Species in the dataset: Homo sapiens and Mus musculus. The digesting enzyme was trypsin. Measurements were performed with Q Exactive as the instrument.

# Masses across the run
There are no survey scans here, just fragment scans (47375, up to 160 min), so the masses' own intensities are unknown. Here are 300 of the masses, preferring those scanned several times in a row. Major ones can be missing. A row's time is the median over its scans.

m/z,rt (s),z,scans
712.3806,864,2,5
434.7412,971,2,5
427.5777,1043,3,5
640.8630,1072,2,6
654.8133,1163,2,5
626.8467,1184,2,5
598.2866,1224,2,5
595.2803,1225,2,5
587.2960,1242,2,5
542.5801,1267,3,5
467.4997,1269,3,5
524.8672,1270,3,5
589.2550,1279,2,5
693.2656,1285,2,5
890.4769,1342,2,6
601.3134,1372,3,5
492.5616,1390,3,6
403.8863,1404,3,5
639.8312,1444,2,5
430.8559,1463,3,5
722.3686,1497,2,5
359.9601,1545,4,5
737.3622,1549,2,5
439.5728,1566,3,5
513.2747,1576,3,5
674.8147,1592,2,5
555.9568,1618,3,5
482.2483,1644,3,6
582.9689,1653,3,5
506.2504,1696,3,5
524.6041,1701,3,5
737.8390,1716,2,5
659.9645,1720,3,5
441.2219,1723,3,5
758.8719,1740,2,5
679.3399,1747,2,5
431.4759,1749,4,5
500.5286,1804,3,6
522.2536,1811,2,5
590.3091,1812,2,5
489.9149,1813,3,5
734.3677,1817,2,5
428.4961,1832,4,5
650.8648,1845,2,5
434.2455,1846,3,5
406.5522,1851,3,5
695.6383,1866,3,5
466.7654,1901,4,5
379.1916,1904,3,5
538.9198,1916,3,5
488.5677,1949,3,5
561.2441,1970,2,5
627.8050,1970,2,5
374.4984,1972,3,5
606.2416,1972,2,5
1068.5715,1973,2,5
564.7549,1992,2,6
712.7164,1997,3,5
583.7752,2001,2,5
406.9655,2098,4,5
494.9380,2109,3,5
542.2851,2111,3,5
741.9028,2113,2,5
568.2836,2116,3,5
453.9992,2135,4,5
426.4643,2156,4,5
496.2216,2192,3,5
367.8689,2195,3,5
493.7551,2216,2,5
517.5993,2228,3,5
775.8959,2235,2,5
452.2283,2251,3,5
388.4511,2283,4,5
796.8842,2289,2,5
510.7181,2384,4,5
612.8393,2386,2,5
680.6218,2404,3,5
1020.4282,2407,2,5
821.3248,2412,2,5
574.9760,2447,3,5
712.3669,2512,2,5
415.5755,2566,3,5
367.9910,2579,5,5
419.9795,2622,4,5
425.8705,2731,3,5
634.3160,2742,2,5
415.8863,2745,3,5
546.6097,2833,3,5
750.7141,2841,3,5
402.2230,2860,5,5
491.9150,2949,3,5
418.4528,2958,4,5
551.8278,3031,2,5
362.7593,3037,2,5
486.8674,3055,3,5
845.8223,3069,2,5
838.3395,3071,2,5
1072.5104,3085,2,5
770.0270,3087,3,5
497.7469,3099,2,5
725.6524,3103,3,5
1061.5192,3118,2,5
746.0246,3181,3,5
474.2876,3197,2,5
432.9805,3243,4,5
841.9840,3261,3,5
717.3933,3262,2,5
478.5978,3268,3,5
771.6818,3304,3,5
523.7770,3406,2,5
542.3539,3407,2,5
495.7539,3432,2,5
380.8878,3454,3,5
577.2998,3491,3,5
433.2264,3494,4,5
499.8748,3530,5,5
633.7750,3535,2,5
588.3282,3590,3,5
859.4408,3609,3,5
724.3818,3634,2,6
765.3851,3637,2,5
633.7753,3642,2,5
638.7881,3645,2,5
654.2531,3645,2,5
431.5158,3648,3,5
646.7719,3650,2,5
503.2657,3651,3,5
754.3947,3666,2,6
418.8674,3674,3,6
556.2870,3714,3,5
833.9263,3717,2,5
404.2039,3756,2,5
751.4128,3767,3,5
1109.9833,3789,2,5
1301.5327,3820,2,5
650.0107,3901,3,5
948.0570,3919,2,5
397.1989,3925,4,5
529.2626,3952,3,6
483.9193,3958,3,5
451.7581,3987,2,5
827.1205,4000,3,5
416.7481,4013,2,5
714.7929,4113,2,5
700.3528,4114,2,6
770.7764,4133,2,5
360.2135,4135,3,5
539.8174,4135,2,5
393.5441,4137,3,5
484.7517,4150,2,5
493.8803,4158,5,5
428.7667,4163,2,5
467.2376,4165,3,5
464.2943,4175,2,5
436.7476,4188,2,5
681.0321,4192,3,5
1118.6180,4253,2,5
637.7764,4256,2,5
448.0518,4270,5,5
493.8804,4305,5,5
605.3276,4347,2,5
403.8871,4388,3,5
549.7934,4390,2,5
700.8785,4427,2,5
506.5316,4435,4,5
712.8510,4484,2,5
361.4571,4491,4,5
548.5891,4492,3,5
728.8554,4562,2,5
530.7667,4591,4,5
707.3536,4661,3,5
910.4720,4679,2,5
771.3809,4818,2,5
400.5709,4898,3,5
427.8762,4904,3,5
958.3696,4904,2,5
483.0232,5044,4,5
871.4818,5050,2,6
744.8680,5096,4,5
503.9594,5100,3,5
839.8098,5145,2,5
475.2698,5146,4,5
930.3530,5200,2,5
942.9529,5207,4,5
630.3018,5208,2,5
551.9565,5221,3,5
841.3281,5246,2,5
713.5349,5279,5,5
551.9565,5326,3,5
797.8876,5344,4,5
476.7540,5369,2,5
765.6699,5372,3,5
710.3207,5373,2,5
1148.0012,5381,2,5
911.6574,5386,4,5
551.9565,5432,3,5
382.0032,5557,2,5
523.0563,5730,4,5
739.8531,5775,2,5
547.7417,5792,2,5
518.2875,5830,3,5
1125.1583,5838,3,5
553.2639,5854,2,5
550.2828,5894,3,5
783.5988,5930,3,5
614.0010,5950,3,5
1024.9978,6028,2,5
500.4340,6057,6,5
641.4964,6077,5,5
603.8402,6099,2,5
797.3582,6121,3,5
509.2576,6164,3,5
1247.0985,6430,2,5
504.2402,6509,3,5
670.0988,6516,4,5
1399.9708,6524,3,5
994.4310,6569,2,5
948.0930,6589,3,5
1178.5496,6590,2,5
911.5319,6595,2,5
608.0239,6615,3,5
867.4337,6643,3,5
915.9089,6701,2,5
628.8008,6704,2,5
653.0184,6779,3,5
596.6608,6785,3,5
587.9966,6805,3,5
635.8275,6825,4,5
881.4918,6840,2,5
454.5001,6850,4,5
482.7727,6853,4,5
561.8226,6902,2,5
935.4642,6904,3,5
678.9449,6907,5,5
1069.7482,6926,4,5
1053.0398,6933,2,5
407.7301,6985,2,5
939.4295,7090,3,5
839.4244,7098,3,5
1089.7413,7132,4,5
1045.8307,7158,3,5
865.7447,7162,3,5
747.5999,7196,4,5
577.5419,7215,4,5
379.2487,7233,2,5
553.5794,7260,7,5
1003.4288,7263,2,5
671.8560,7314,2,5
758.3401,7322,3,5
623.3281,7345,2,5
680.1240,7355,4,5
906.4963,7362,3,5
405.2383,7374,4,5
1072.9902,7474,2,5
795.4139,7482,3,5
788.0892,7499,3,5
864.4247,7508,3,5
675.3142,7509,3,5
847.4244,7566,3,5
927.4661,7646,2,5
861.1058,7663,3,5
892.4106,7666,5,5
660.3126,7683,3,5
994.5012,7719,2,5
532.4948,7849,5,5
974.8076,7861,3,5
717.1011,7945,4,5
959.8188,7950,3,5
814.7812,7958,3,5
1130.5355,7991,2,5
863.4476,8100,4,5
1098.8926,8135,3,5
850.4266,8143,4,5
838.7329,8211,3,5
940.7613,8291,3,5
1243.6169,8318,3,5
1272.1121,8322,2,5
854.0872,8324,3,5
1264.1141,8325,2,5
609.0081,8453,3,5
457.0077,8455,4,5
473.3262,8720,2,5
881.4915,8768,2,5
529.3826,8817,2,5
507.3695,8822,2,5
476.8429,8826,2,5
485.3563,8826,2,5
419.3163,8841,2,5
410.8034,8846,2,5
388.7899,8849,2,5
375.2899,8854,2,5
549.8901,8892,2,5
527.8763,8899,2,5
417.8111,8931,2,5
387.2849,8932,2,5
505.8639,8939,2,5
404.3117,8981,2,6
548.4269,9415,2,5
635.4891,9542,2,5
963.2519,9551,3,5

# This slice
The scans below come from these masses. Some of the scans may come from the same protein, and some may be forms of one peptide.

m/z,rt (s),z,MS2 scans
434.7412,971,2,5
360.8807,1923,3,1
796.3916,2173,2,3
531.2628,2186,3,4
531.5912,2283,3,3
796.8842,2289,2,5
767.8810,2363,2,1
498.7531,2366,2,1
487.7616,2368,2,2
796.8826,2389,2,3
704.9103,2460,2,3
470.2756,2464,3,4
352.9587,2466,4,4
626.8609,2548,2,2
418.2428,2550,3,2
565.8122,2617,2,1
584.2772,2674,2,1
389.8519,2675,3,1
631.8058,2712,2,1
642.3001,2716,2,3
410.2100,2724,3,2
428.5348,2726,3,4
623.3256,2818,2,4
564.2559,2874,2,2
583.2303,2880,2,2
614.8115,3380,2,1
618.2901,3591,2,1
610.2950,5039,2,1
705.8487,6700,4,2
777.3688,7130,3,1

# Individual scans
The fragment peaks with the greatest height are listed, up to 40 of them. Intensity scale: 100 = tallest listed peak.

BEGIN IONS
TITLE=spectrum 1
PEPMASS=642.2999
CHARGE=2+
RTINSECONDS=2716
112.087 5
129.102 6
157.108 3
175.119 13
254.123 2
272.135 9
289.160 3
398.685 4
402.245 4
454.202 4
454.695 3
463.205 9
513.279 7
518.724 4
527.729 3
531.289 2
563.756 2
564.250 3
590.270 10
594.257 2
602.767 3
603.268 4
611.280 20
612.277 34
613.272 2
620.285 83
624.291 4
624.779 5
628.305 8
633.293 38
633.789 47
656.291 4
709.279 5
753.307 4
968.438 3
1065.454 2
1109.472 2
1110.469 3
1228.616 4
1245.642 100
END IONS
Peak assignments: 112.09 imm(R-NH3), 157.11 y1-H2O, 175.12 y1, 272.14 y2-NH3, 289.16 y2, 402.25 y3, 454.20 y7-H2O++, 454.70 y7-NH3++, 463.21 y7++, 513.28 y4-H2O, 518.72 y8-H2O++, 527.73 y8++, 531.29 y4, 628.31 y5-NH3, 633.29 prec-H2O++, 633.79 prec-NH3++, 753.31 b6, 1109.47 b9, 1110.47 b9 13C
Potential peptides:
  TKEEINELNR with a calcium ion in place of two protons (+37.947 Da) (unlocalised): 90%
From: Keratin, type II cuticular Hb6 (KRT86, O43790, Homo sapiens) (or a close relative), a common contaminant

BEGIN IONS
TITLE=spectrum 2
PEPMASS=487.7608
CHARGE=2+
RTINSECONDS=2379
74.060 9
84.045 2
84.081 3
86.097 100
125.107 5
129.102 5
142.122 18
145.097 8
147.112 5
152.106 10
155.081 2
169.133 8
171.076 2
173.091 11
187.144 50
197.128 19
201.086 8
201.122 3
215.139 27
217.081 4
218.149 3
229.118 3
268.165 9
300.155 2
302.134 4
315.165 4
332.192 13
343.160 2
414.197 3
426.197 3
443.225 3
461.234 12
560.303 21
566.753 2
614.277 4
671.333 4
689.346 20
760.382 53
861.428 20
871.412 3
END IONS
Peak assignments: 74.06 imm(T), 84.05 imm(E-H2O), 84.08 imm(K-NH3), 86.10 imm(L/I), 129.10 y1-H2O, 145.10 int(TA-CO), 147.11 y1, 155.08 int(TA-H2O), 173.09 int(TA), 187.14 a2, 197.13 b2-H2O, 201.09 int(AE), 201.12 y2-NH3, 215.14 b2, 218.15 y2, 229.12 int(EV), 268.17 b3-H2O, 300.16 int(AEV), 302.13 int(TAE), 315.17 y3-NH3, 332.19 y3, 343.16 int(VEN), 414.20 int(VENA), 443.23 y4-H2O, 461.23 y4, 560.30 y5, 671.33 y6-H2O, 689.35 y6, 760.38 y7, 861.43 y8
Potential peptides:
  LTAEVENAK: 99%
From: Keratin, type II cuticular Hb6 (KRT86, O43790, Homo sapiens) (or a close relative), a common contaminant

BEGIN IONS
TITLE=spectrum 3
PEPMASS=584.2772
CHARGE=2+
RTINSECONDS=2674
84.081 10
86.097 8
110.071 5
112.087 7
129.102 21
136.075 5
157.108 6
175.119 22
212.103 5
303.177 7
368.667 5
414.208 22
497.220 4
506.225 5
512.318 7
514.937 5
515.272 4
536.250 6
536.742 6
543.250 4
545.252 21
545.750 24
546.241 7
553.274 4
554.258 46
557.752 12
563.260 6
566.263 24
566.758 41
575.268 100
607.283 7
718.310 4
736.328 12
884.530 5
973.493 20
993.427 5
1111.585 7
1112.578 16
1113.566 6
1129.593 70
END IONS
Peak assignments: 86.10 imm(L/I), 112.09 imm(R-NH3), 157.11 y1-H2O, 175.12 y1, 303.18 y2, 368.67 b6++, 414.21 y3-H2O, 497.22 b8++, 506.23 y8++, 512.32 b4, 575.27 prec-H2O++, 718.31 b6-H2O, 736.33 b6, 993.43 b8
Potential peptides:
  RLLEGEEQR, carrying a calcium ion in place of two protons (+37.947 Da) at an undetermined site: 90%
From: Keratin, type II cuticular Hb6 (KRT86, O43790, Homo sapiens) (or a close relative), a common contaminant

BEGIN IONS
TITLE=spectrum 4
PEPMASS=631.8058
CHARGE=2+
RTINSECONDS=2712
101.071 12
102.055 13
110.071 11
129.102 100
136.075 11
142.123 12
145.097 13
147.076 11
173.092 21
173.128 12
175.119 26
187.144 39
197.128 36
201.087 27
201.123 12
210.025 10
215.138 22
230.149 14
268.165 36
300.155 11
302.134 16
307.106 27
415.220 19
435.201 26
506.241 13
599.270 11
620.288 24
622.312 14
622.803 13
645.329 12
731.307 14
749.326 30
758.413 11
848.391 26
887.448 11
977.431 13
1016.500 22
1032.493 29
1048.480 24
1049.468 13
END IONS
Relative to scan 2, this peptide measures about 288.09 Da heavier. Recurring here: that scan's b2. Shifted by that mass: scan 2's y1 to 435.20 (y3 here), y2 to 506.24 (y4 here), y3 to 620.29 (y5 here), y4 to 749.33 (y6 here), y5 to 848.39 (y7 here).
Peak assignments: 101.07 imm(Q), 102.06 imm(E), 145.10 int(TA-CO), 147.08 y1, 173.09 int(TA), 187.14 a2, 197.13 b2-H2O, 201.09 int(AE), 215.14 b2, 268.17 b3-H2O, 300.16 int(AEV), 302.13 y5-NH3++, 307.11 y2, 415.22 b4, 435.20 y3, 506.24 y4, 620.29 y5, 622.80 prec-H2O++, 731.31 y6-H2O, 749.33 y6, 848.39 y7, 977.43 y8, 1048.48 y9
Potential peptides:
  LTAEVENAKC(cam)Q: 99%
From: Keratin, type II cuticular Hb6 (KRT86, O43790, Homo sapiens) (or a close relative), a common contaminant

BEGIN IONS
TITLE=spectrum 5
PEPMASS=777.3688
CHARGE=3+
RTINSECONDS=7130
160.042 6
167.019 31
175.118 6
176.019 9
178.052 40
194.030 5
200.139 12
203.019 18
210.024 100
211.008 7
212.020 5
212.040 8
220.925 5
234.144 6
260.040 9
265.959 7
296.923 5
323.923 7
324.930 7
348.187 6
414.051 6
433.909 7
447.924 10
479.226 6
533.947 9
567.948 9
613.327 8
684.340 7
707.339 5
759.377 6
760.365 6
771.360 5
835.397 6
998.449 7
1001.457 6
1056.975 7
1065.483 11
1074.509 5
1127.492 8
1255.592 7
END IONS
Peak assignments: 200.14 b2, 234.14 y2, 348.19 y3, 479.23 y4, 707.34 y6, 771.36 prec-H2O+++, 835.40 y7, 998.45 y8, 1056.98 y17-H2O++, 1127.49 y9
Potential peptides:
  AKQDM(ox)AC(cam)LIREYQEVMNSK: 90%
From: Keratin, type II cuticular Hb6 (KRT86, O43790, Homo sapiens) (or a close relative), a common contaminant

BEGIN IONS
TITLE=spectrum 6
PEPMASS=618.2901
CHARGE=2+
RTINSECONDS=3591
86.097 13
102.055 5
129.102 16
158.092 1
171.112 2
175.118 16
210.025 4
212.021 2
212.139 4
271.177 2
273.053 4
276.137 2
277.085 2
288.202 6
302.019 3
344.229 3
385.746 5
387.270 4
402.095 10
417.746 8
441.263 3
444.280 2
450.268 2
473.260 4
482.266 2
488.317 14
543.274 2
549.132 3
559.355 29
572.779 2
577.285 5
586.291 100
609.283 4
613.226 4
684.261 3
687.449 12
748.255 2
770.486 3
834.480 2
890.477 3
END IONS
Peak assignments: 86.10 imm(L/I), 102.06 imm(E), 158.09 y1-NH3, 175.12 y1, 271.18 y2-NH3, 273.05 b2, 276.14 int(M(ox)K), 277.09 int(EM(ox)), 288.20 y2, 344.23 y6++, 385.75 y7-CH4SO++, 387.27 y3, 402.10 b3, 417.75 y7++, 450.27 y8-CH4SO++, 473.26 y8-H2O++, 482.27 y8++, 488.32 y4, 549.13 b4, 559.36 y5, 586.29 prec-CH4SO++, 609.28 prec-H2O++, 613.23 b5-CH4SO, 684.26 b6-CH4SO, 687.45 y6, 748.26 b6, 770.49 y7-CH4SO, 834.48 y7
Potential peptides:
  C(pyrocam)EEM(ox)KATVIR: 75%
  anything else: 25%
From: Keratin, type II cuticular Hb6 (KRT86, O43790, Homo sapiens) (or a close relative), a common contaminant, if the peptide is right

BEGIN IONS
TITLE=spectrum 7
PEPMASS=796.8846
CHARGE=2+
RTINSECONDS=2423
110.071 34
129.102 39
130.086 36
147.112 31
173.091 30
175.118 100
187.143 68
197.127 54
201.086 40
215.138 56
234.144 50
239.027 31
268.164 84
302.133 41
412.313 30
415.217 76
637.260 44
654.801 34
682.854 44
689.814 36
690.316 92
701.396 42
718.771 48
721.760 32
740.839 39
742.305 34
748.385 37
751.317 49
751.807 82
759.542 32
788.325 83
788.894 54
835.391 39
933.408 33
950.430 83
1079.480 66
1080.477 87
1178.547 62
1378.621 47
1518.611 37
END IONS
Relative to scan 4, this peptide measures about 330.16 Da heavier. Recurring here: that scan's b2 and b4. Shifted by that mass: scan 4's y2 to 637.26 (y5 here), y5 to 950.43 (y8 here), y6 to 1079.48 (y9 here), y7 to 1178.55 (y10 here), y9 to 1378.62 (y12 here).
Peak assignments: 129.10 y1-H2O, 130.09 y1-NH3, 147.11 y1, 173.09 int(TA), 187.14 a2, 197.13 b2-H2O, 201.09 int(AE), 215.14 b2, 234.14 y2, 268.16 b3-H2O, 302.13 int(TAE), 415.22 b4, 637.26 y5, 689.81 y12++, 933.41 y8-NH3, 950.43 y8, 1079.48 y9, 1080.48 y9 13C, 1178.55 y10, 1378.62 y12
Potential peptides:
  LTAEVENAKC(cam)QN(deam)SK: 85%
  LTAEVENAKC(cam)Q(deam)NSK: 10%
The fragments leave the site open.
From: Keratin, type II cuticular Hb6 (KRT86, O43790, Homo sapiens) (or a close relative), a common contaminant

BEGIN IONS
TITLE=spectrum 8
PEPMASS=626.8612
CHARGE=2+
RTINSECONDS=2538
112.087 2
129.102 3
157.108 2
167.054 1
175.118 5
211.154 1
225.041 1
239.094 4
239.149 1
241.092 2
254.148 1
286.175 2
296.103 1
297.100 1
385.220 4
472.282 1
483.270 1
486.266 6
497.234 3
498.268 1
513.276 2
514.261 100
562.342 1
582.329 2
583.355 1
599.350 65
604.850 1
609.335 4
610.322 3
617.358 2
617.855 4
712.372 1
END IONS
Peak assignments: 112.09 imm(R-NH3), 157.11 y1-H2O, 175.12 y1, 254.15 b3-H2O, 483.27 b9++, 582.33 y10-H2O++, 617.86 prec-H2O++, 712.37 y6
Potential peptides:
  ATVIRHGETLR: 90%
From: Keratin, type II cuticular Hb6 (KRT86, O43790, Homo sapiens) (or a close relative), a common contaminant

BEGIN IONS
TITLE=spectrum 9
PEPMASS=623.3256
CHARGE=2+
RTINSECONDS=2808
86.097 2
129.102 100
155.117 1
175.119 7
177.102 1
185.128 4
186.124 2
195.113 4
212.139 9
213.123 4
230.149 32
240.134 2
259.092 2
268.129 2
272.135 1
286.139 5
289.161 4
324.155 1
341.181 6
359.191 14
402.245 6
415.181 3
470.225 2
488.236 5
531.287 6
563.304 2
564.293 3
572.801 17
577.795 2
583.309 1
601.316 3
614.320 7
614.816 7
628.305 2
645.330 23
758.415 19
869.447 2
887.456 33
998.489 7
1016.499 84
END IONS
Compared with scan 1, the neutral mass is about 37.95 Da lighter. Recurring here: that scan's y1, y2, y3 and y4.
Peak assignments: 86.10 imm(L/I), 175.12 y1, 212.14 b2-H2O, 213.12 b2-NH3, 230.15 b2, 259.09 int(EE), 272.14 y2-NH3, 289.16 y2, 341.18 b3-H2O, 359.19 b3, 402.25 y3, 470.23 b4-H2O, 488.24 b4, 531.29 y4, 564.29 y9-NH3++, 572.80 y9++, 583.31 b5-H2O, 601.32 b5, 614.32 prec-H2O++, 614.82 prec-NH3++, 628.31 y5-NH3, 645.33 y5, 758.42 y6, 869.45 y7-H2O, 887.46 y7, 998.49 y8-H2O, 1016.50 y8
Potential peptides:
  TKEEINELNR: 99%
From: Keratin, type II cuticular Hb6 (KRT86, O43790, Homo sapiens) (or a close relative), a common contaminant

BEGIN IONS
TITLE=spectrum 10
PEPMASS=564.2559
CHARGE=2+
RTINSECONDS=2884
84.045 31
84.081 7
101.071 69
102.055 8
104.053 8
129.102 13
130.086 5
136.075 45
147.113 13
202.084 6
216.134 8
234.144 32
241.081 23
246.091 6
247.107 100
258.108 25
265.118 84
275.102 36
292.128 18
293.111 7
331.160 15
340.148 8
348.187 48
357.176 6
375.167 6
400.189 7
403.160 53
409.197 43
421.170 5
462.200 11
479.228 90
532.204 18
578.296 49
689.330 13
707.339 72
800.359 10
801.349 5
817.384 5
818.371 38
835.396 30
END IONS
Against scan 5, the neutral mass is about 1202.59 Da lighter. The peaks in common include that scan's y2, y3, y4, y6 and y7.
Peak assignments: 84.05 imm(E-H2O), 84.08 imm(K-NH3), 101.07 imm(Q), 102.06 a1, 104.05 imm(M), 129.10 y1-H2O, 130.09 y1-NH3, 136.08 imm(Y), 147.11 y1, 202.08 int(NS), 216.13 y2-H2O, 234.14 y2, 246.09 int(MN), 258.11 int(QE), 265.12 a2, 275.10 b2-H2O, 292.13 int(YQ), 293.11 b2, 331.16 y3-NH3, 348.19 y3, 357.18 int(QEV), 403.16 b3-H2O, 409.20 y7-H2O++, 421.17 b3, 462.20 y4-NH3, 479.23 y4, 532.20 b4-H2O, 578.30 y5, 689.33 y6-H2O, 707.34 y6, 817.38 y7-H2O, 818.37 y7-NH3, 835.40 y7
Potential peptides:
  EYQEVMNSK: 99%
From: Keratin, type II cuticular Hb6 (KRT86, O43790, Homo sapiens) (or a close relative), a common contaminant

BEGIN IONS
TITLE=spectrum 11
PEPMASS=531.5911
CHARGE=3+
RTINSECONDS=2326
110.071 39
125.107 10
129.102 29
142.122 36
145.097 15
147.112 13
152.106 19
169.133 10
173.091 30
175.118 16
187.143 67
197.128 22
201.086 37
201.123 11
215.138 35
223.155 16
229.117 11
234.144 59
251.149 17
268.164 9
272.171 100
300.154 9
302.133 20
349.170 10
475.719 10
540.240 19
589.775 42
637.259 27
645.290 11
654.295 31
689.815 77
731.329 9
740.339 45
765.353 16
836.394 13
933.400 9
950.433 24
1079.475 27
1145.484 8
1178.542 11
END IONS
Same neutral mass as scan 7, at another charge, but 2 min earlier. The peaks in common include that scan's b2, y1, y2, y5, y8, y9, y10 and y12++.
Peak assignments: 129.10 y1-H2O, 145.10 int(TA-CO), 147.11 y1, 173.09 int(TA), 187.14 a2, 197.13 b2-H2O, 201.09 int(AE), 201.12 int(EV-CO), 215.14 b2, 229.12 int(EV), 234.14 y2, 268.16 b3-H2O, 300.15 int(AEV), 302.13 int(TAE), 349.17 y3, 475.72 y8++, 540.24 y9++, 589.78 y10++, 637.26 y5, 645.29 y11-H2O++, 654.30 y11++, 689.82 y12++, 731.33 y13-H2O++, 740.34 y13++, 765.35 y6, 836.39 y7, 933.40 y8-NH3, 950.43 y8, 1079.48 y9, 1178.54 y10
Potential peptides:
  LTAEVENAKC(cam)QN(deam)SK: 98%
From: Keratin, type II cuticular Hb6 (KRT86, O43790, Homo sapiens) (or a close relative), a common contaminant

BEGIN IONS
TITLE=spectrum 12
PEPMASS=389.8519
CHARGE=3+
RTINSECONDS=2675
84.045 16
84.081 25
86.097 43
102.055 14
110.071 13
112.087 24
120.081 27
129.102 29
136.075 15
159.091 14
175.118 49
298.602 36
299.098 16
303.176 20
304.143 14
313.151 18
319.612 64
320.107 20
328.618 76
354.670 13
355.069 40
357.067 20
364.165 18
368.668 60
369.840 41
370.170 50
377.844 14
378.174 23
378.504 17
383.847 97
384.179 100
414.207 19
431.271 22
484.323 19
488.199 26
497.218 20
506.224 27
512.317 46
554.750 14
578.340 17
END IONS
The same neutral mass as scan 3, in a different charge state and at about the same time. Recurring here: that scan's b4, b6++, b8++, y1, y2 and y8++.
Peak assignments: 84.05 imm(E-H2O), 86.10 imm(L/I), 102.06 imm(E), 112.09 imm(R-NH3), 175.12 y1, 303.18 y2, 319.61 y5-H2O++, 320.11 y5-NH3++, 328.62 y5++, 368.67 b6++, 383.85 prec-H2O+++, 384.18 prec-NH3+++, 414.21 y3-H2O, 484.32 a4, 497.22 b8++, 506.22 y8++, 512.32 b4
Potential peptides:
  RLLEGEEQR with a calcium ion in place of two protons (+37.947 Da); the site is not settled: 90%
From: Keratin, type II cuticular Hb6 (KRT86, O43790, Homo sapiens) (or a close relative), a common contaminant

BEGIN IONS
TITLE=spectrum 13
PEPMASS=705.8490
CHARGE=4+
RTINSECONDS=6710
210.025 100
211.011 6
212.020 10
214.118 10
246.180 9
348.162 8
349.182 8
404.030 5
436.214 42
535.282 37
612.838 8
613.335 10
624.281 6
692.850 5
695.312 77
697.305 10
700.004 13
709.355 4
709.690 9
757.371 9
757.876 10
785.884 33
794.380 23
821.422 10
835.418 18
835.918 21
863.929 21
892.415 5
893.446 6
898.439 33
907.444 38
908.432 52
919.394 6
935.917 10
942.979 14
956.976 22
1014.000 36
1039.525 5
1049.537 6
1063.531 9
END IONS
Peak assignments: 214.12 int(VN), 348.16 y6++, 349.18 y3, 436.21 y4, 535.28 y5, 612.84 b10++, 613.34 b10++ 13C, 692.85 b11++, 695.31 y6, 709.36 b19+++, 709.69 b19+++ 13C, 757.37 b12++, 757.88 b12++ 13C, 785.88 b13++, 794.38 y7, 835.42 b14++, 835.92 b14++ 13C, 863.93 b15++, 898.44 b16-H2O++, 907.44 b16++, 956.98 b17++, 1014.00 b18++, 1063.53 b19++
Potential peptides:
  RLLEGEEQRLC(cam)EGVGSVNVC(cam)VSSSR: 99%
From: Keratin, type II cuticular Hb6 (KRT86, O43790, Homo sapiens) (or a close relative), a common contaminant

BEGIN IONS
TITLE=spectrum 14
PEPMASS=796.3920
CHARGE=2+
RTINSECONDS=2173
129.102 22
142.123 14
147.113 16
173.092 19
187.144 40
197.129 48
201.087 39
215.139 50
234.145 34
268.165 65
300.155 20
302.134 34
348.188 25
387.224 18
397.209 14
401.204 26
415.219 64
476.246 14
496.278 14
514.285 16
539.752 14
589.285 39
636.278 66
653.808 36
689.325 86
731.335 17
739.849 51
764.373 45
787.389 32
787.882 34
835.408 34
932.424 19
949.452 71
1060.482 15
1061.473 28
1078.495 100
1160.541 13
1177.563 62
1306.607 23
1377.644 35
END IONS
Against scan 11, this peptide measures about 0.98 Da lighter. The peaks in common include that scan's b2, y1 and y2. Moved by the same mass: that scan's y3 to 348.19, y5 to 636.28, y6 to 764.37, y7 to 835.41, y8 to 949.45.
Peak assignments: 129.10 y1-H2O, 147.11 y1, 173.09 int(TA), 187.14 a2, 197.13 b2-H2O, 201.09 int(AE), 215.14 b2, 234.15 y2, 268.17 b3-H2O, 300.16 int(AEV), 302.13 int(TAE), 348.19 y3, 387.22 a4, 397.21 b4-H2O, 401.20 int(TAEV), 415.22 b4, 476.25 y4, 496.28 b5-H2O, 514.29 b5, 539.75 y9++, 589.29 y10++, 636.28 y5, 653.81 y11++, 689.33 y12++, 731.34 y13-NH3++, 739.85 y13++, 764.37 y6, 787.39 prec-H2O++, 787.88 prec-NH3++, 835.41 y7, 932.42 y8-NH3, 949.45 y8, 1060.48 y9-H2O, 1061.47 y9-NH3, 1078.50 y9, 1160.54 y10-NH3, 1177.56 y10, 1306.61 y11, 1377.64 y12
Potential peptides:
  LTAEVENAKC(cam)QNSK: 99%
From: Keratin, type II cuticular Hb6 (KRT86, O43790, Homo sapiens) (or a close relative), a common contaminant

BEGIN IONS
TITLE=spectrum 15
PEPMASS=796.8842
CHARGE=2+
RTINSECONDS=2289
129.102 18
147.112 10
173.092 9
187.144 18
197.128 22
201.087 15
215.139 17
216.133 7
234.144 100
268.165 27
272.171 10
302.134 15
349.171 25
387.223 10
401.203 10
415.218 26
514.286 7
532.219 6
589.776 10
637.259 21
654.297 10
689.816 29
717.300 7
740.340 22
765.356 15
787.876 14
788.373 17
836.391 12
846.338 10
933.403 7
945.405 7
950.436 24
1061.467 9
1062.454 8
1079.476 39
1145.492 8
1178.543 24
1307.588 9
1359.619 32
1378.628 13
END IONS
The same precursor as scan 7, but 2 min earlier. Shared peaks include that scan's y1, y2, y5, y8, y9, y10, y12 and y12++.
Peak assignments: 129.10 y1-H2O, 147.11 y1, 173.09 int(TA), 187.14 a2, 197.13 b2-H2O, 201.09 int(AE), 215.14 b2, 216.13 y2-H2O, 234.14 y2, 268.17 b3-H2O, 302.13 int(TAE), 349.17 y3, 387.22 a4, 401.20 int(TAEV), 415.22 b4, 514.29 b5, 532.22 int(KC(cam)QN(deam)), 589.78 y10++, 637.26 y5, 654.30 y11++, 689.82 y12++, 740.34 y13++, 765.36 y6, 787.88 prec-H2O++, 788.37 prec-NH3++, 836.39 y7, 933.40 y8-NH3, 950.44 y8, 1061.47 y9-H2O, 1062.45 y9-NH3, 1079.48 y9, 1178.54 y10, 1307.59 y11, 1359.62 b12, 1378.63 y12
Potential peptides:
  LTAEVENAKC(cam)QN(deam)SK: 99%
From: Keratin, type II cuticular Hb6 (KRT86, O43790, Homo sapiens) (or a close relative), a common contaminant

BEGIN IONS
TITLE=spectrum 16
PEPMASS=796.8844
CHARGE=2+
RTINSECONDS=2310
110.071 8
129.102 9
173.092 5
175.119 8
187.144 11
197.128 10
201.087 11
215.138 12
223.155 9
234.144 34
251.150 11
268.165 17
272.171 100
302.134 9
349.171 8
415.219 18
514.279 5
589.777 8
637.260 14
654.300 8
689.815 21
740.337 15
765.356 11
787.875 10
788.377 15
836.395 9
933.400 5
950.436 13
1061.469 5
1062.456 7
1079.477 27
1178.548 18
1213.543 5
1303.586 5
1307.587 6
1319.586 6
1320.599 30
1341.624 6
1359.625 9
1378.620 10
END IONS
Same precursor as scan 7, but 2 min earlier. Shared peaks include that scan's b4, y2, y5, y8, y9, y10, y12 and y12++.
Peak assignments: 129.10 y1-H2O, 173.09 int(TA), 187.14 a2, 197.13 b2-H2O, 201.09 int(AE), 215.14 b2, 234.14 y2, 268.17 b3-H2O, 302.13 int(TAE), 349.17 y3, 415.22 b4, 589.78 y10++, 637.26 y5, 654.30 y11++, 689.82 y12++, 740.34 y13++, 765.36 y6, 787.88 prec-H2O++, 788.38 prec-NH3++, 836.40 y7, 933.40 y8-NH3, 950.44 y8, 1061.47 y9-H2O, 1062.46 y9-NH3, 1079.48 y9, 1178.55 y10, 1307.59 y11, 1359.63 b12, 1378.62 y12
Potential peptides:
  LTAEVENAKC(cam)QN(deam)SK: 99%
From: Keratin, type II cuticular Hb6 (KRT86, O43790, Homo sapiens) (or a close relative), a common contaminant

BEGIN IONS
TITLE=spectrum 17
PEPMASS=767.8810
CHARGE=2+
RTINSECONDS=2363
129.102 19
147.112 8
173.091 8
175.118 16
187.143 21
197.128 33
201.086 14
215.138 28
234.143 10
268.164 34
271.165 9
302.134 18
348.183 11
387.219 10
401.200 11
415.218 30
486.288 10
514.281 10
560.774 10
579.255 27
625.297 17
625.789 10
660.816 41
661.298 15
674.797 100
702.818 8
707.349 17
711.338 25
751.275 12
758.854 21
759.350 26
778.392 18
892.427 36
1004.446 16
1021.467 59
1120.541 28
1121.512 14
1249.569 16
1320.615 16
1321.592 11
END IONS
Compared with scan 14, this peptide measures about 57.02 Da lighter. The peaks in common include that scan's b2, b4, b5, y1, y2 and y3. Moved by the same mass: that scan's y5 to 579.26, y6 to 707.35, y7 to 778.39, y8 to 892.43, y9 to 1021.47.
Peak assignments: 129.10 y1-H2O, 147.11 y1, 173.09 int(TA), 187.14 a2, 197.13 b2-H2O, 201.09 int(AE), 215.14 b2, 234.14 y2, 268.16 b3-H2O, 302.13 int(TAE), 348.18 y3, 401.20 int(TAEV), 415.22 b4, 486.29 a5, 514.28 b5, 560.77 y10++, 579.26 y5, 625.30 y11++, 660.82 y12++, 702.82 y13-NH3++, 707.35 y6, 711.34 y13++, 778.39 y7, 892.43 y8, 1004.45 y9-NH3, 1021.47 y9, 1120.54 y10, 1249.57 y11, 1320.62 y12
Potential peptides:
  LTAEVENAKCQNSK: 99%
From: Keratin, type II cuticular Hb6 (KRT86, O43790, Homo sapiens) (or a close relative), a common contaminant

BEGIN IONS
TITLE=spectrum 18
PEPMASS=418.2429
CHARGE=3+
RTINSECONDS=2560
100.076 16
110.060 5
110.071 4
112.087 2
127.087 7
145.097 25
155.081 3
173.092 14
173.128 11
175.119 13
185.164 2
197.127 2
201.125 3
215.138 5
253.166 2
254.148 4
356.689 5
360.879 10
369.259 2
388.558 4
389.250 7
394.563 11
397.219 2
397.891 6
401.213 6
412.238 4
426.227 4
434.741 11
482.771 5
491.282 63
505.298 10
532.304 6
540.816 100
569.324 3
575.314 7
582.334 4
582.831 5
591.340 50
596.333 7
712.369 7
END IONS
Peak assignments: 110.07 imm(H), 112.09 imm(R-NH3), 145.10 a2, 155.08 b2-H2O, 173.09 b2, 173.13 int(TV-CO), 175.12 y1, 197.13 int(TL-H2O), 201.13 int(TV), 215.14 int(TL), 254.15 b3-H2O, 356.69 y6++, 360.88 y9+++, 369.26 int(VIR), 389.25 y3, 394.56 y10+++, 412.24 prec-H2O+++, 426.23 y7-NH3++, 434.74 y7++, 482.77 y8-NH3++, 491.28 y8++, 532.30 y9-NH3++, 540.82 y9++, 575.31 y5, 582.33 y10-H2O++, 582.83 y10-NH3++, 591.34 y10++, 712.37 y6
Potential peptides:
  ATVIRHGETLR: 99%
From: Keratin, type II cuticular Hb6 (KRT86, O43790, Homo sapiens) (or a close relative), a common contaminant

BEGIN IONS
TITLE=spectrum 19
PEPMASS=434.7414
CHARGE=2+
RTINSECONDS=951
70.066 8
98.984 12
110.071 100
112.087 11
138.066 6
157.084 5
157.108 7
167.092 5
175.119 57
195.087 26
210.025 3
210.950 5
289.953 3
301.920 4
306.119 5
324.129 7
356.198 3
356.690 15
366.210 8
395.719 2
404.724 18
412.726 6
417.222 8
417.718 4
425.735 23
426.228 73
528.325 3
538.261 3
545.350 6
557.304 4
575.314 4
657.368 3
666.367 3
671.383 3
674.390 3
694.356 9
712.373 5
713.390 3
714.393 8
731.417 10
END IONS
Peak assignments: 110.07 imm(H), 112.09 imm(R-NH3), 157.11 y1-H2O, 167.09 a2, 175.12 y1, 195.09 b2, 306.12 b3-H2O, 324.13 b3, 366.21 y6++, 425.74 prec-H2O++, 426.23 prec-NH3++, 528.33 y4-NH3, 538.26 b5, 545.35 y4, 657.37 y5-NH3, 666.37 a6, 674.39 y5, 694.36 b6, 714.39 y6-NH3, 731.42 y6
Potential peptides:
  HGETLRR: 99%
From: Keratin, type II cuticular Hb6 (KRT86, O43790, Homo sapiens) (or a close relative), a common contaminant

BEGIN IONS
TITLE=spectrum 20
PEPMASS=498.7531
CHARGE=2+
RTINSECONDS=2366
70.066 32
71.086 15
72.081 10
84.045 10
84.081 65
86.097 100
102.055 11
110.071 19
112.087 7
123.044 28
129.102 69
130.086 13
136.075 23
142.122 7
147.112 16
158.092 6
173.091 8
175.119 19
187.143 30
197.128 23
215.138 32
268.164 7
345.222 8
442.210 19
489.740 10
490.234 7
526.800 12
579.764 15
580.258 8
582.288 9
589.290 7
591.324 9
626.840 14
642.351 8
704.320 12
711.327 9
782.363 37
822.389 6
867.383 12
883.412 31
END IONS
Relative to scan 2, the neutral mass is about 21.98 Da heavier. The peaks in common include that scan's b2 and y1. Shifted by that mass: scan 2's y5 to 582.29, y6 to 711.33, y7 to 782.36, y8 to 883.41.
Peak assignments: 72.08 imm(V), 84.05 imm(E-H2O), 84.08 imm(K-NH3), 86.10 imm(L/I), 102.06 imm(E), 129.10 y1-H2O, 130.09 y1-NH3, 147.11 y1, 173.09 int(TA), 187.14 a2, 197.13 b2-H2O, 215.14 b2, 268.16 b3-H2O, 442.21 y8++, 490.23 prec-NH3++, 582.29 y5, 711.33 y6, 782.36 y7, 883.41 y8
Potential peptides:
  LTAEVENAK, carrying a sodium ion in place of a proton (+21.982 Da) at an undetermined site: 90%
From: Keratin, type II cuticular Hb6 (KRT86, O43790, Homo sapiens) (or a close relative), a common contaminant

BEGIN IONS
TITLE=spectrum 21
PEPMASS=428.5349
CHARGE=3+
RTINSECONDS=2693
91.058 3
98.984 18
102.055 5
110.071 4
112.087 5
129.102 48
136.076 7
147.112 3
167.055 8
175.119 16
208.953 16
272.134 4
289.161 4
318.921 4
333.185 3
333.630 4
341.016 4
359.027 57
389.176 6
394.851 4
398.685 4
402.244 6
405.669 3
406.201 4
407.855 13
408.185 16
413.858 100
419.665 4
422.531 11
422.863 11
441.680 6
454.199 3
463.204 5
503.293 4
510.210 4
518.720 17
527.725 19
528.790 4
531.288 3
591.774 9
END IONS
Same neutral mass as scan 1, in a different charge state and at about the same time. Recurring here: that scan's y1, y2, y3, y4, y7++ and y8++.
Peak assignments: 102.06 imm(E), 112.09 imm(R-NH3), 175.12 y1, 272.13 y2-NH3, 289.16 y2, 394.85 y9+++, 402.24 y3, 422.53 prec-H2O+++, 422.86 prec-NH3+++, 441.68 b7++, 454.20 y7-H2O++, 463.20 y7++, 518.72 y8-H2O++, 527.73 y8++, 531.29 y4, 591.77 y9++
Potential peptides:
  TKEEINELNR and a calcium ion in place of two protons (+37.947 Da), position not fixed by the fragments: 90%
From: Keratin, type II cuticular Hb6 (KRT86, O43790, Homo sapiens) (or a close relative), a common contaminant

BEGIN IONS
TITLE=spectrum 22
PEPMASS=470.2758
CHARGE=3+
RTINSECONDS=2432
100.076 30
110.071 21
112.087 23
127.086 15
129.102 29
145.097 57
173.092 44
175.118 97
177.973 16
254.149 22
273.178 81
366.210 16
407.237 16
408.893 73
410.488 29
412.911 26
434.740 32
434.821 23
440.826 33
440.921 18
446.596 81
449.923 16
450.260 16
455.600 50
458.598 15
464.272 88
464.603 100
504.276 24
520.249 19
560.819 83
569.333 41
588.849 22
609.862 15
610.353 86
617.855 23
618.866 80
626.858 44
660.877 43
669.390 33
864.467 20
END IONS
Relative to scan 18, this peptide measures about 156.10 Da heavier. Recurring here: that scan's b2 and y1. Shifted by that mass, divided by the ion's charge: scan 18's y6++ to 434.74 (y7++ here), y8++ to 569.33 (y9++ here), y9++ to 618.87 (y10++ here), y9+++ to 412.91 (y10+++ here), y10++ to 669.39 (y11++ here).
Peak assignments: 110.07 imm(H), 112.09 imm(R-NH3), 145.10 a2, 173.09 b2, 175.12 y1, 254.15 b3-H2O, 273.18 y4++, 366.21 y6++, 412.91 y10+++, 434.74 y7++, 446.60 y11+++, 464.27 prec-H2O+++, 464.60 prec-NH3+++, 504.28 y8-NH3++, 560.82 y9-NH3++, 569.33 y9++, 609.86 y10-H2O++, 610.35 y10-NH3++, 617.86 b11++, 618.87 y10++, 660.88 y11-NH3++, 669.39 y11++, 864.47 b8
Potential peptides:
  ATVIRHGETLRR: 99%
From: Keratin, type II cuticular Hb6 (KRT86, O43790, Homo sapiens) (or a close relative), a common contaminant

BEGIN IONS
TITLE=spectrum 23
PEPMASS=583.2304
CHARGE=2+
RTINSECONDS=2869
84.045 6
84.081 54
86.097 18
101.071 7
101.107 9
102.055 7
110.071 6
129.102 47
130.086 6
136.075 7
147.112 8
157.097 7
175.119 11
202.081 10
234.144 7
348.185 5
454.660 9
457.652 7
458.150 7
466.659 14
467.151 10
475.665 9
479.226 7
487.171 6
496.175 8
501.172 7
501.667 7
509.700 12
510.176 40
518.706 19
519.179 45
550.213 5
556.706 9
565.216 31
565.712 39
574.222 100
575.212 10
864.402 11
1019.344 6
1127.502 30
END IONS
Against scan 10, the neutral mass is about 37.95 Da heavier. Recurring here: scan 10's y1, y2, y3 and y4.
Peak assignments: 84.05 imm(E-H2O), 84.08 imm(K-NH3), 101.07 imm(Q), 101.11 imm(K), 102.06 a1, 129.10 y1-H2O, 130.09 y1-NH3, 136.08 imm(Y), 147.11 y1, 234.14 y2, 348.19 y3, 479.23 y4, 509.70 y8-H2O++, 518.71 y8++, 574.22 prec-H2O++, 1019.34 b8
Potential peptides:
  EYQEVMNSK with a calcium ion in place of two protons (+37.947 Da) (unlocalised): 75%
  anything else: 25%
From: Keratin, type II cuticular Hb6 (KRT86, O43790, Homo sapiens) (or a close relative), a common contaminant, if the peptide is right

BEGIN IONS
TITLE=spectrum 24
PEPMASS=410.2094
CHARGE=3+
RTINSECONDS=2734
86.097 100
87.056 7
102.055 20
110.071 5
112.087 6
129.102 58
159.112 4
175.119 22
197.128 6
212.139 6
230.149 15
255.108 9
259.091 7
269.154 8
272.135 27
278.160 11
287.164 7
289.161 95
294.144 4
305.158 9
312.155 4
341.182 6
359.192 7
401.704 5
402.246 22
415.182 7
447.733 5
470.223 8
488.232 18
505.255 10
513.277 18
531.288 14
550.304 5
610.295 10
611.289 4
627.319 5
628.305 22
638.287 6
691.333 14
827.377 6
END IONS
Against scan 9, this peptide measures about 17.03 Da lighter. Recurring here: that scan's b2, b3, b4, y1, y2, y3 and y4. Shifted by that mass: scan 9's y5 to 628.31.
Peak assignments: 86.10 imm(L/I), 87.06 imm(N), 102.06 imm(E), 112.09 imm(R-NH3), 175.12 y1, 212.14 b2-H2O, 230.15 b2, 259.09 int(EE), 272.14 y2-NH3, 289.16 y2, 341.18 b3-H2O, 359.19 b3, 402.25 y3, 470.22 b4-H2O, 488.23 b4, 513.28 y4-H2O, 531.29 y4, 610.30 y5-H2O, 628.31 y5, 827.38 b7
Potential peptides:
  TKEEIN(-nh3)ELNR: 75%
  anything else: 25%
From: Keratin, type II cuticular Hb6 (KRT86, O43790, Homo sapiens) (or a close relative), a common contaminant, if the peptide is right

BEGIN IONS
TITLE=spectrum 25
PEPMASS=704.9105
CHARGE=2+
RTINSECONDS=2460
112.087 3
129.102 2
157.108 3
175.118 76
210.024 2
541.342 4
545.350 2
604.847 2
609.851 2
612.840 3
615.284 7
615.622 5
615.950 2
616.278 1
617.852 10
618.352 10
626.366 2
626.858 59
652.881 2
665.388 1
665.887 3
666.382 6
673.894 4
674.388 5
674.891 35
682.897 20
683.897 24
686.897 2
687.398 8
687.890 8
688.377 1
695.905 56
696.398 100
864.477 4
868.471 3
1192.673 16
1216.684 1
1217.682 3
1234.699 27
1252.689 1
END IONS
Against scan 18, this peptide measures about 156.10 Da heavier. The peaks in common include that scan's y1. Shifted by that mass: that scan's y3 to 545.35 (y4 here), y6 to 868.47 (y7 here).
Peak assignments: 112.09 imm(R-NH3), 157.11 y1-H2O, 175.12 y1, 541.34 b5, 545.35 y4, 617.85 b11++, 618.35 b11++ 13C, 674.39 y5, 695.91 prec-H2O++, 696.40 prec-NH3++, 868.47 y7, 1216.68 b11-H2O, 1217.68 b11-NH3, 1234.70 b11
Potential peptides:
  ATVIRHGETLRR: 90%
From: Keratin, type II cuticular Hb6 (KRT86, O43790, Homo sapiens) (or a close relative), a common contaminant

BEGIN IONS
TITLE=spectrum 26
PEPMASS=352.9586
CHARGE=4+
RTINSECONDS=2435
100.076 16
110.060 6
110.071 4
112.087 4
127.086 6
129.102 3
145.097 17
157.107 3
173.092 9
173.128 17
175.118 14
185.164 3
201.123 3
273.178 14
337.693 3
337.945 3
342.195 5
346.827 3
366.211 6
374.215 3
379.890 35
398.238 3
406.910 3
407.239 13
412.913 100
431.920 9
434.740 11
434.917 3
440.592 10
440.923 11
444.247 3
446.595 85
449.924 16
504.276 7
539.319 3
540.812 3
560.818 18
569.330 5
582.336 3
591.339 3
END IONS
Same neutral mass as scan 22, in a different charge state and at about the same time. Shared peaks include that scan's b2, y1, y4++, y6++, y7++, y9++, y10+++ and y11+++.
Peak assignments: 110.07 imm(H), 112.09 imm(R-NH3), 145.10 a2, 157.11 y1-H2O, 173.09 b2, 173.13 int(TV-CO), 175.12 y1, 201.12 int(TV), 273.18 y4++, 342.20 y8+++, 366.21 y6++, 379.89 y9+++, 412.91 y10+++, 434.74 y7++, 446.60 y11+++, 504.28 y8-NH3++, 560.82 y9-NH3++, 569.33 y9++
Potential peptides:
  ATVIRHGETLRR: 99%
From: Keratin, type II cuticular Hb6 (KRT86, O43790, Homo sapiens) (or a close relative), a common contaminant

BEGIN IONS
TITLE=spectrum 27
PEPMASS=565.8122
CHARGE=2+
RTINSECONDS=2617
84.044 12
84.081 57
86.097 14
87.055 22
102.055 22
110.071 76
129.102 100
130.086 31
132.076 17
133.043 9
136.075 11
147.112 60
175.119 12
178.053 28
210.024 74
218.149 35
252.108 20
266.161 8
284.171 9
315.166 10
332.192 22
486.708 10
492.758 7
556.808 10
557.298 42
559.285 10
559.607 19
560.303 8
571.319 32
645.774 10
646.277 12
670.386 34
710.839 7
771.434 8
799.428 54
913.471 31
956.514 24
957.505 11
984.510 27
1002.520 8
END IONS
Relative to scan 2, this peptide measures about 156.10 Da heavier. The peaks in common include that scan's y1, y2, y3 and y5.
Peak assignments: 84.04 imm(E-H2O), 84.08 imm(K-NH3), 86.10 imm(L/I), 87.06 imm(N), 102.06 imm(E), 129.10 y1-H2O, 130.09 y1-NH3, 147.11 y1, 218.15 y2, 315.17 y3-NH3, 332.19 y3, 492.76 b9++, 556.81 prec-H2O++, 557.30 prec-NH3++, 560.30 y5, 571.32 b5, 670.39 b6, 771.43 a7, 799.43 b7, 913.47 b8, 956.51 a9, 984.51 b9
Potential peptides:
  RLTAEVENAK: 99%
From: Keratin, type II cuticular Hb6 (KRT86, O43790, Homo sapiens) (or a close relative), a common contaminant

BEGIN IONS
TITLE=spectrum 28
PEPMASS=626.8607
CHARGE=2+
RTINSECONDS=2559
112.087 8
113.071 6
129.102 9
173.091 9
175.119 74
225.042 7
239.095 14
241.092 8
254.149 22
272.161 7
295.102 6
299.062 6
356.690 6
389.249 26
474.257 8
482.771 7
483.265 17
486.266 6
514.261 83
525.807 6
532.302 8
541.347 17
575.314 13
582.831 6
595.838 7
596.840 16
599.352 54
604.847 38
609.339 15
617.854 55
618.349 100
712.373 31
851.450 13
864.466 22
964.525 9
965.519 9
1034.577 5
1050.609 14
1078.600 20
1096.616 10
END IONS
The same neutral mass as scan 18, in a different charge state and at about the same time. The peaks in common include scan 18's b2, y1, y3, y5, y6 and y6++.
Peak assignments: 112.09 imm(R-NH3), 173.09 b2, 175.12 y1, 254.15 b3-H2O, 272.16 b3, 356.69 y6++, 389.25 y3, 474.26 b9-H2O++, 482.77 y8-NH3++, 483.27 b9++, 532.30 y9-NH3++, 541.35 b5, 575.31 y5, 582.83 y10-NH3++, 617.85 prec-H2O++, 618.35 prec-NH3++, 712.37 y6, 851.45 y7-NH3, 864.47 b8, 964.53 y8-NH3, 965.52 b9, 1050.61 a10, 1078.60 b10
Potential peptides:
  ATVIRHGETLR: 99%
From: Keratin, type II cuticular Hb6 (KRT86, O43790, Homo sapiens) (or a close relative), a common contaminant

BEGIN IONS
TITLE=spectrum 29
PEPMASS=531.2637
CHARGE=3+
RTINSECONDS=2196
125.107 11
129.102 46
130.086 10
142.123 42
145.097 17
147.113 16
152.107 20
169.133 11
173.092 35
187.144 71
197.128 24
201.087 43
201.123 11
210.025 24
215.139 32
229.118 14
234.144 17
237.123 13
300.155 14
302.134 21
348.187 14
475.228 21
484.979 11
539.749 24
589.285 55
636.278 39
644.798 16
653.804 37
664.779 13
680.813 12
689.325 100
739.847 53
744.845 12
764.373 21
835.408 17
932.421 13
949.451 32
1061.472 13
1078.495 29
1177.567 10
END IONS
The same neutral mass as scan 14, at another charge and at about the same time. Shared peaks include that scan's y8, y9, y9++, y10, y10++, y11++, y12++ and y13++.
Peak assignments: 129.10 y1-H2O, 130.09 y1-NH3, 145.10 int(TA-CO), 147.11 y1, 173.09 int(TA), 187.14 a2, 197.13 b2-H2O, 201.09 int(AE), 201.12 int(EV-CO), 215.14 b2, 229.12 int(EV), 234.14 y2, 300.16 int(AEV), 302.13 int(TAE), 348.19 y3, 475.23 y8++, 539.75 y9++, 589.29 y10++, 636.28 y5, 644.80 y11-H2O++, 653.80 y11++, 680.81 y12-NH3++, 689.33 y12++, 739.85 y13++, 764.37 y6, 835.41 y7, 932.42 y8-NH3, 949.45 y8, 1061.47 y9-NH3, 1078.50 y9, 1177.57 y10
Potential peptides:
  LTAEVENAKC(cam)QNSK: 99%
From: Keratin, type II cuticular Hb6 (KRT86, O43790, Homo sapiens) (or a close relative), a common contaminant

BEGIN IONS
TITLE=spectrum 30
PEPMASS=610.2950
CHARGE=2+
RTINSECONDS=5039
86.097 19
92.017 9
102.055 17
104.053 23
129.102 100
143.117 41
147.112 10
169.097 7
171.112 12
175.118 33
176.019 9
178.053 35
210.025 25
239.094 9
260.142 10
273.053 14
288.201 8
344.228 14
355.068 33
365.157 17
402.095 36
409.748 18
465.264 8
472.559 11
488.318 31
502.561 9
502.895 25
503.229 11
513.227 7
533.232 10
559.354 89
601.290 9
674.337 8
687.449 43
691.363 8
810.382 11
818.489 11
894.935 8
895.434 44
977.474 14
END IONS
Peak assignments: 86.10 imm(L/I), 102.06 imm(E), 104.05 imm(M), 175.12 y1, 260.14 int(MK), 273.05 b2, 288.20 y2, 344.23 y6++, 402.10 b3, 409.75 y7++, 465.26 y8-H2O++, 488.32 y4, 559.35 y5, 601.29 prec-H2O++, 687.45 y6, 818.49 y7
Potential peptides:
  C(pyrocam)EEMKATVIR: 75%
  anything else: 25%
From: Keratin, type II cuticular Hb6 (KRT86, O43790, Homo sapiens) (or a close relative), a common contaminant, if the peptide is right

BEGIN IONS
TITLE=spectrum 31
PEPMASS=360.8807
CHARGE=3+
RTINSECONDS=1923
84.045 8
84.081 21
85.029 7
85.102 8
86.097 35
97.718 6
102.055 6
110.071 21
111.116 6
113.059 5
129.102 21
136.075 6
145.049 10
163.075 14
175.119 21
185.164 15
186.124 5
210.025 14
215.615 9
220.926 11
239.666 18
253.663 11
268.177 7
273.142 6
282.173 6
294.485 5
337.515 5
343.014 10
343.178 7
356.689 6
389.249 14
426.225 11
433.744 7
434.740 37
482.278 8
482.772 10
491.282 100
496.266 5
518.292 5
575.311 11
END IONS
Compared with scan 28, this peptide measures about 172.09 Da lighter. Shared peaks include scan 28's y1, y3, y5 and y6++.
Peak assignments: 84.05 imm(E-H2O), 86.10 imm(L/I), 102.06 imm(E), 110.07 imm(H), 175.12 y1, 185.16 a2, 186.12 y3-H2O++, 253.66 b4++, 282.17 b5++, 356.69 y6++, 389.25 y3, 426.23 y7-NH3++, 434.74 y7++, 482.28 y8-H2O++, 482.77 y8-NH3++, 491.28 y8++, 518.29 y4, 575.31 y5
Potential peptides:
  VIRHGETLR: 99%
From: Keratin, type II cuticular Hb6 (KRT86, O43790, Homo sapiens) (or a close relative), a common contaminant

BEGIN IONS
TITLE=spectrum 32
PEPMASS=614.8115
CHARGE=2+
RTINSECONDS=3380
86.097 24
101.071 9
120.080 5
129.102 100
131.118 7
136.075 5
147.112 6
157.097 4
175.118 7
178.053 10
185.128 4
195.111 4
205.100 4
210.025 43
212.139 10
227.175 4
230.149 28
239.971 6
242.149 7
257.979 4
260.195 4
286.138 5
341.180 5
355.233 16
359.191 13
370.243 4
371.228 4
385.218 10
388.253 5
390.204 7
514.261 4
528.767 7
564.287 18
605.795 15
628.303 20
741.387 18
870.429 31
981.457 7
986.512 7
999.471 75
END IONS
Against scan 9, the neutral mass is about 17.03 Da lighter. Shared peaks include that scan's b2, b3 and y1. Moved by the same mass: that scan's y3 to 385.22, y4 to 514.26, y5 to 628.30, y6 to 741.39, y7 to 870.43.
Peak assignments: 86.10 imm(L/I), 175.12 y1, 212.14 b2-H2O, 230.15 b2, 341.18 b3-H2O, 359.19 b3, 385.22 y3, 514.26 y4, 564.29 y9++, 628.30 y5, 741.39 y6, 870.43 y7, 981.46 y8-H2O, 999.47 y8
Potential peptides:
  TKEEINELN(-nh3)R: 70%
  anything else: 30%
From: Keratin, type II cuticular Hb6 (KRT86, O43790, Homo sapiens) (or a close relative), a common contaminant, if the peptide is right

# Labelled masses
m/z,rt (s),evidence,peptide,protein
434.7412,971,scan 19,HGETLRR,"KRT86 of Homo sapiens (or a close relative), a contaminant"
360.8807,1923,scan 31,VIRHGETLR,"KRT86 of Homo sapiens (or a close relative), a contaminant"
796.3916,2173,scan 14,LTAEVENAKC(cam)QNSK,"KRT86 of Homo sapiens (or a close relative), a contaminant"
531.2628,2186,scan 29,LTAEVENAKC(cam)QNSK,"KRT86 of Homo sapiens (or a close relative), a contaminant"
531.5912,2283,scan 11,LTAEVENAKC(cam)QN(deam)SK,"KRT86 of Homo sapiens (or a close relative), a contaminant"
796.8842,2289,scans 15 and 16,LTAEVENAKC(cam)QN(deam)SK,"KRT86 of Homo sapiens (or a close relative), a contaminant"
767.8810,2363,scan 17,LTAEVENAKCQNSK,"KRT86 of Homo sapiens (or a close relative), a contaminant"
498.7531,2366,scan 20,LTAEVENAK with a sodium ion in place of a proton (+21.982 Da) (unlocalised),"KRT86 of Homo sapiens (or a close relative), a contaminant"
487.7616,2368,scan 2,LTAEVENAK,"KRT86 of Homo sapiens (or a close relative), a contaminant"
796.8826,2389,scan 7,LTAEVENAKC(cam)QN(deam)SK (site uncertain),"KRT86 of Homo sapiens (or a close relative), a contaminant"
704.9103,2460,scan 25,ATVIRHGETLRR,"KRT86 of Homo sapiens (or a close relative), a contaminant"
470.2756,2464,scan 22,ATVIRHGETLRR,"KRT86 of Homo sapiens (or a close relative), a contaminant"
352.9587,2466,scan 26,ATVIRHGETLRR,"KRT86 of Homo sapiens (or a close relative), a contaminant"
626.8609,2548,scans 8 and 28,ATVIRHGETLR,"KRT86 of Homo sapiens (or a close relative), a contaminant"
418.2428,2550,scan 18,ATVIRHGETLR,"KRT86 of Homo sapiens (or a close relative), a contaminant"
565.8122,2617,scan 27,RLTAEVENAK,"KRT86 of Homo sapiens (or a close relative), a contaminant"
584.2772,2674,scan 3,RLLEGEEQR + a calcium ion in place of two protons (+37.947 Da) (site open),"KRT86 of Homo sapiens (or a close relative), a contaminant"
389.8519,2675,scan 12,RLLEGEEQR with a calcium ion in place of two protons (+37.947 Da); the site is not settled,"KRT86 of Homo sapiens (or a close relative), a contaminant"
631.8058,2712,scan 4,LTAEVENAKC(cam)Q,"KRT86 of Homo sapiens (or a close relative), a contaminant"
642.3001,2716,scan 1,"TKEEINELNR and a calcium ion in place of two protons (+37.947 Da), position not fixed by the fragments","KRT86 of Homo sapiens (or a close relative), a contaminant"
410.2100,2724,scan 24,TKEEIN(-nh3)ELNR (uncertain),"KRT86 of Homo sapiens (or a close relative), a contaminant, if the peptide is right"
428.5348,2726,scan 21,TKEEINELNR with a calcium ion in place of two protons (+37.947 Da); the site is not settled,"KRT86 of Homo sapiens (or a close relative), a contaminant"
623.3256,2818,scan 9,TKEEINELNR,"KRT86 of Homo sapiens (or a close relative), a contaminant"
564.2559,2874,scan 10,EYQEVMNSK,"KRT86 of Homo sapiens (or a close relative), a contaminant"
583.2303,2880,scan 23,EYQEVMNSK with a calcium ion in place of two protons (+37.947 Da) (unlocalised) (uncertain),"KRT86 of Homo sapiens (or a close relative), a contaminant, if the peptide is right"
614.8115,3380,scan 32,TKEEINELN(-nh3)R (uncertain),"KRT86 of Homo sapiens (or a close relative), a contaminant, if the peptide is right"
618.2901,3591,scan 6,C(pyrocam)EEM(ox)KATVIR (uncertain),"KRT86 of Homo sapiens (or a close relative), a contaminant, if the peptide is right"
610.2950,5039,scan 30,C(pyrocam)EEMKATVIR (uncertain),"KRT86 of Homo sapiens (or a close relative), a contaminant, if the peptide is right"
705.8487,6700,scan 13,RLLEGEEQRLC(cam)EGVGSVNVC(cam)VSSSR,"KRT86 of Homo sapiens (or a close relative), a contaminant"
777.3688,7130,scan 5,AKQDM(ox)AC(cam)LIREYQEVMNSK,"KRT86 of Homo sapiens (or a close relative), a contaminant"

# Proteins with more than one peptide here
- Scans 1, 2, 3, 4, 5, 7, 8, 9, 10, 11, 12, 13, 14, 15, 16, 17, 18, 19, 20, 21, 22, 25, 26, 27, 28, 29 and 31: 13 peptides of Keratin, type II cuticular Hb6 (KRT86, O43790, Homo sapiens), a common contaminant. These scans cover residues 306-327, 331-345, 378-396 and 408-432 of its 486 residues. Each could also come from a close relative. Scans 6, 23, 24, 30 and 32 may belong here too.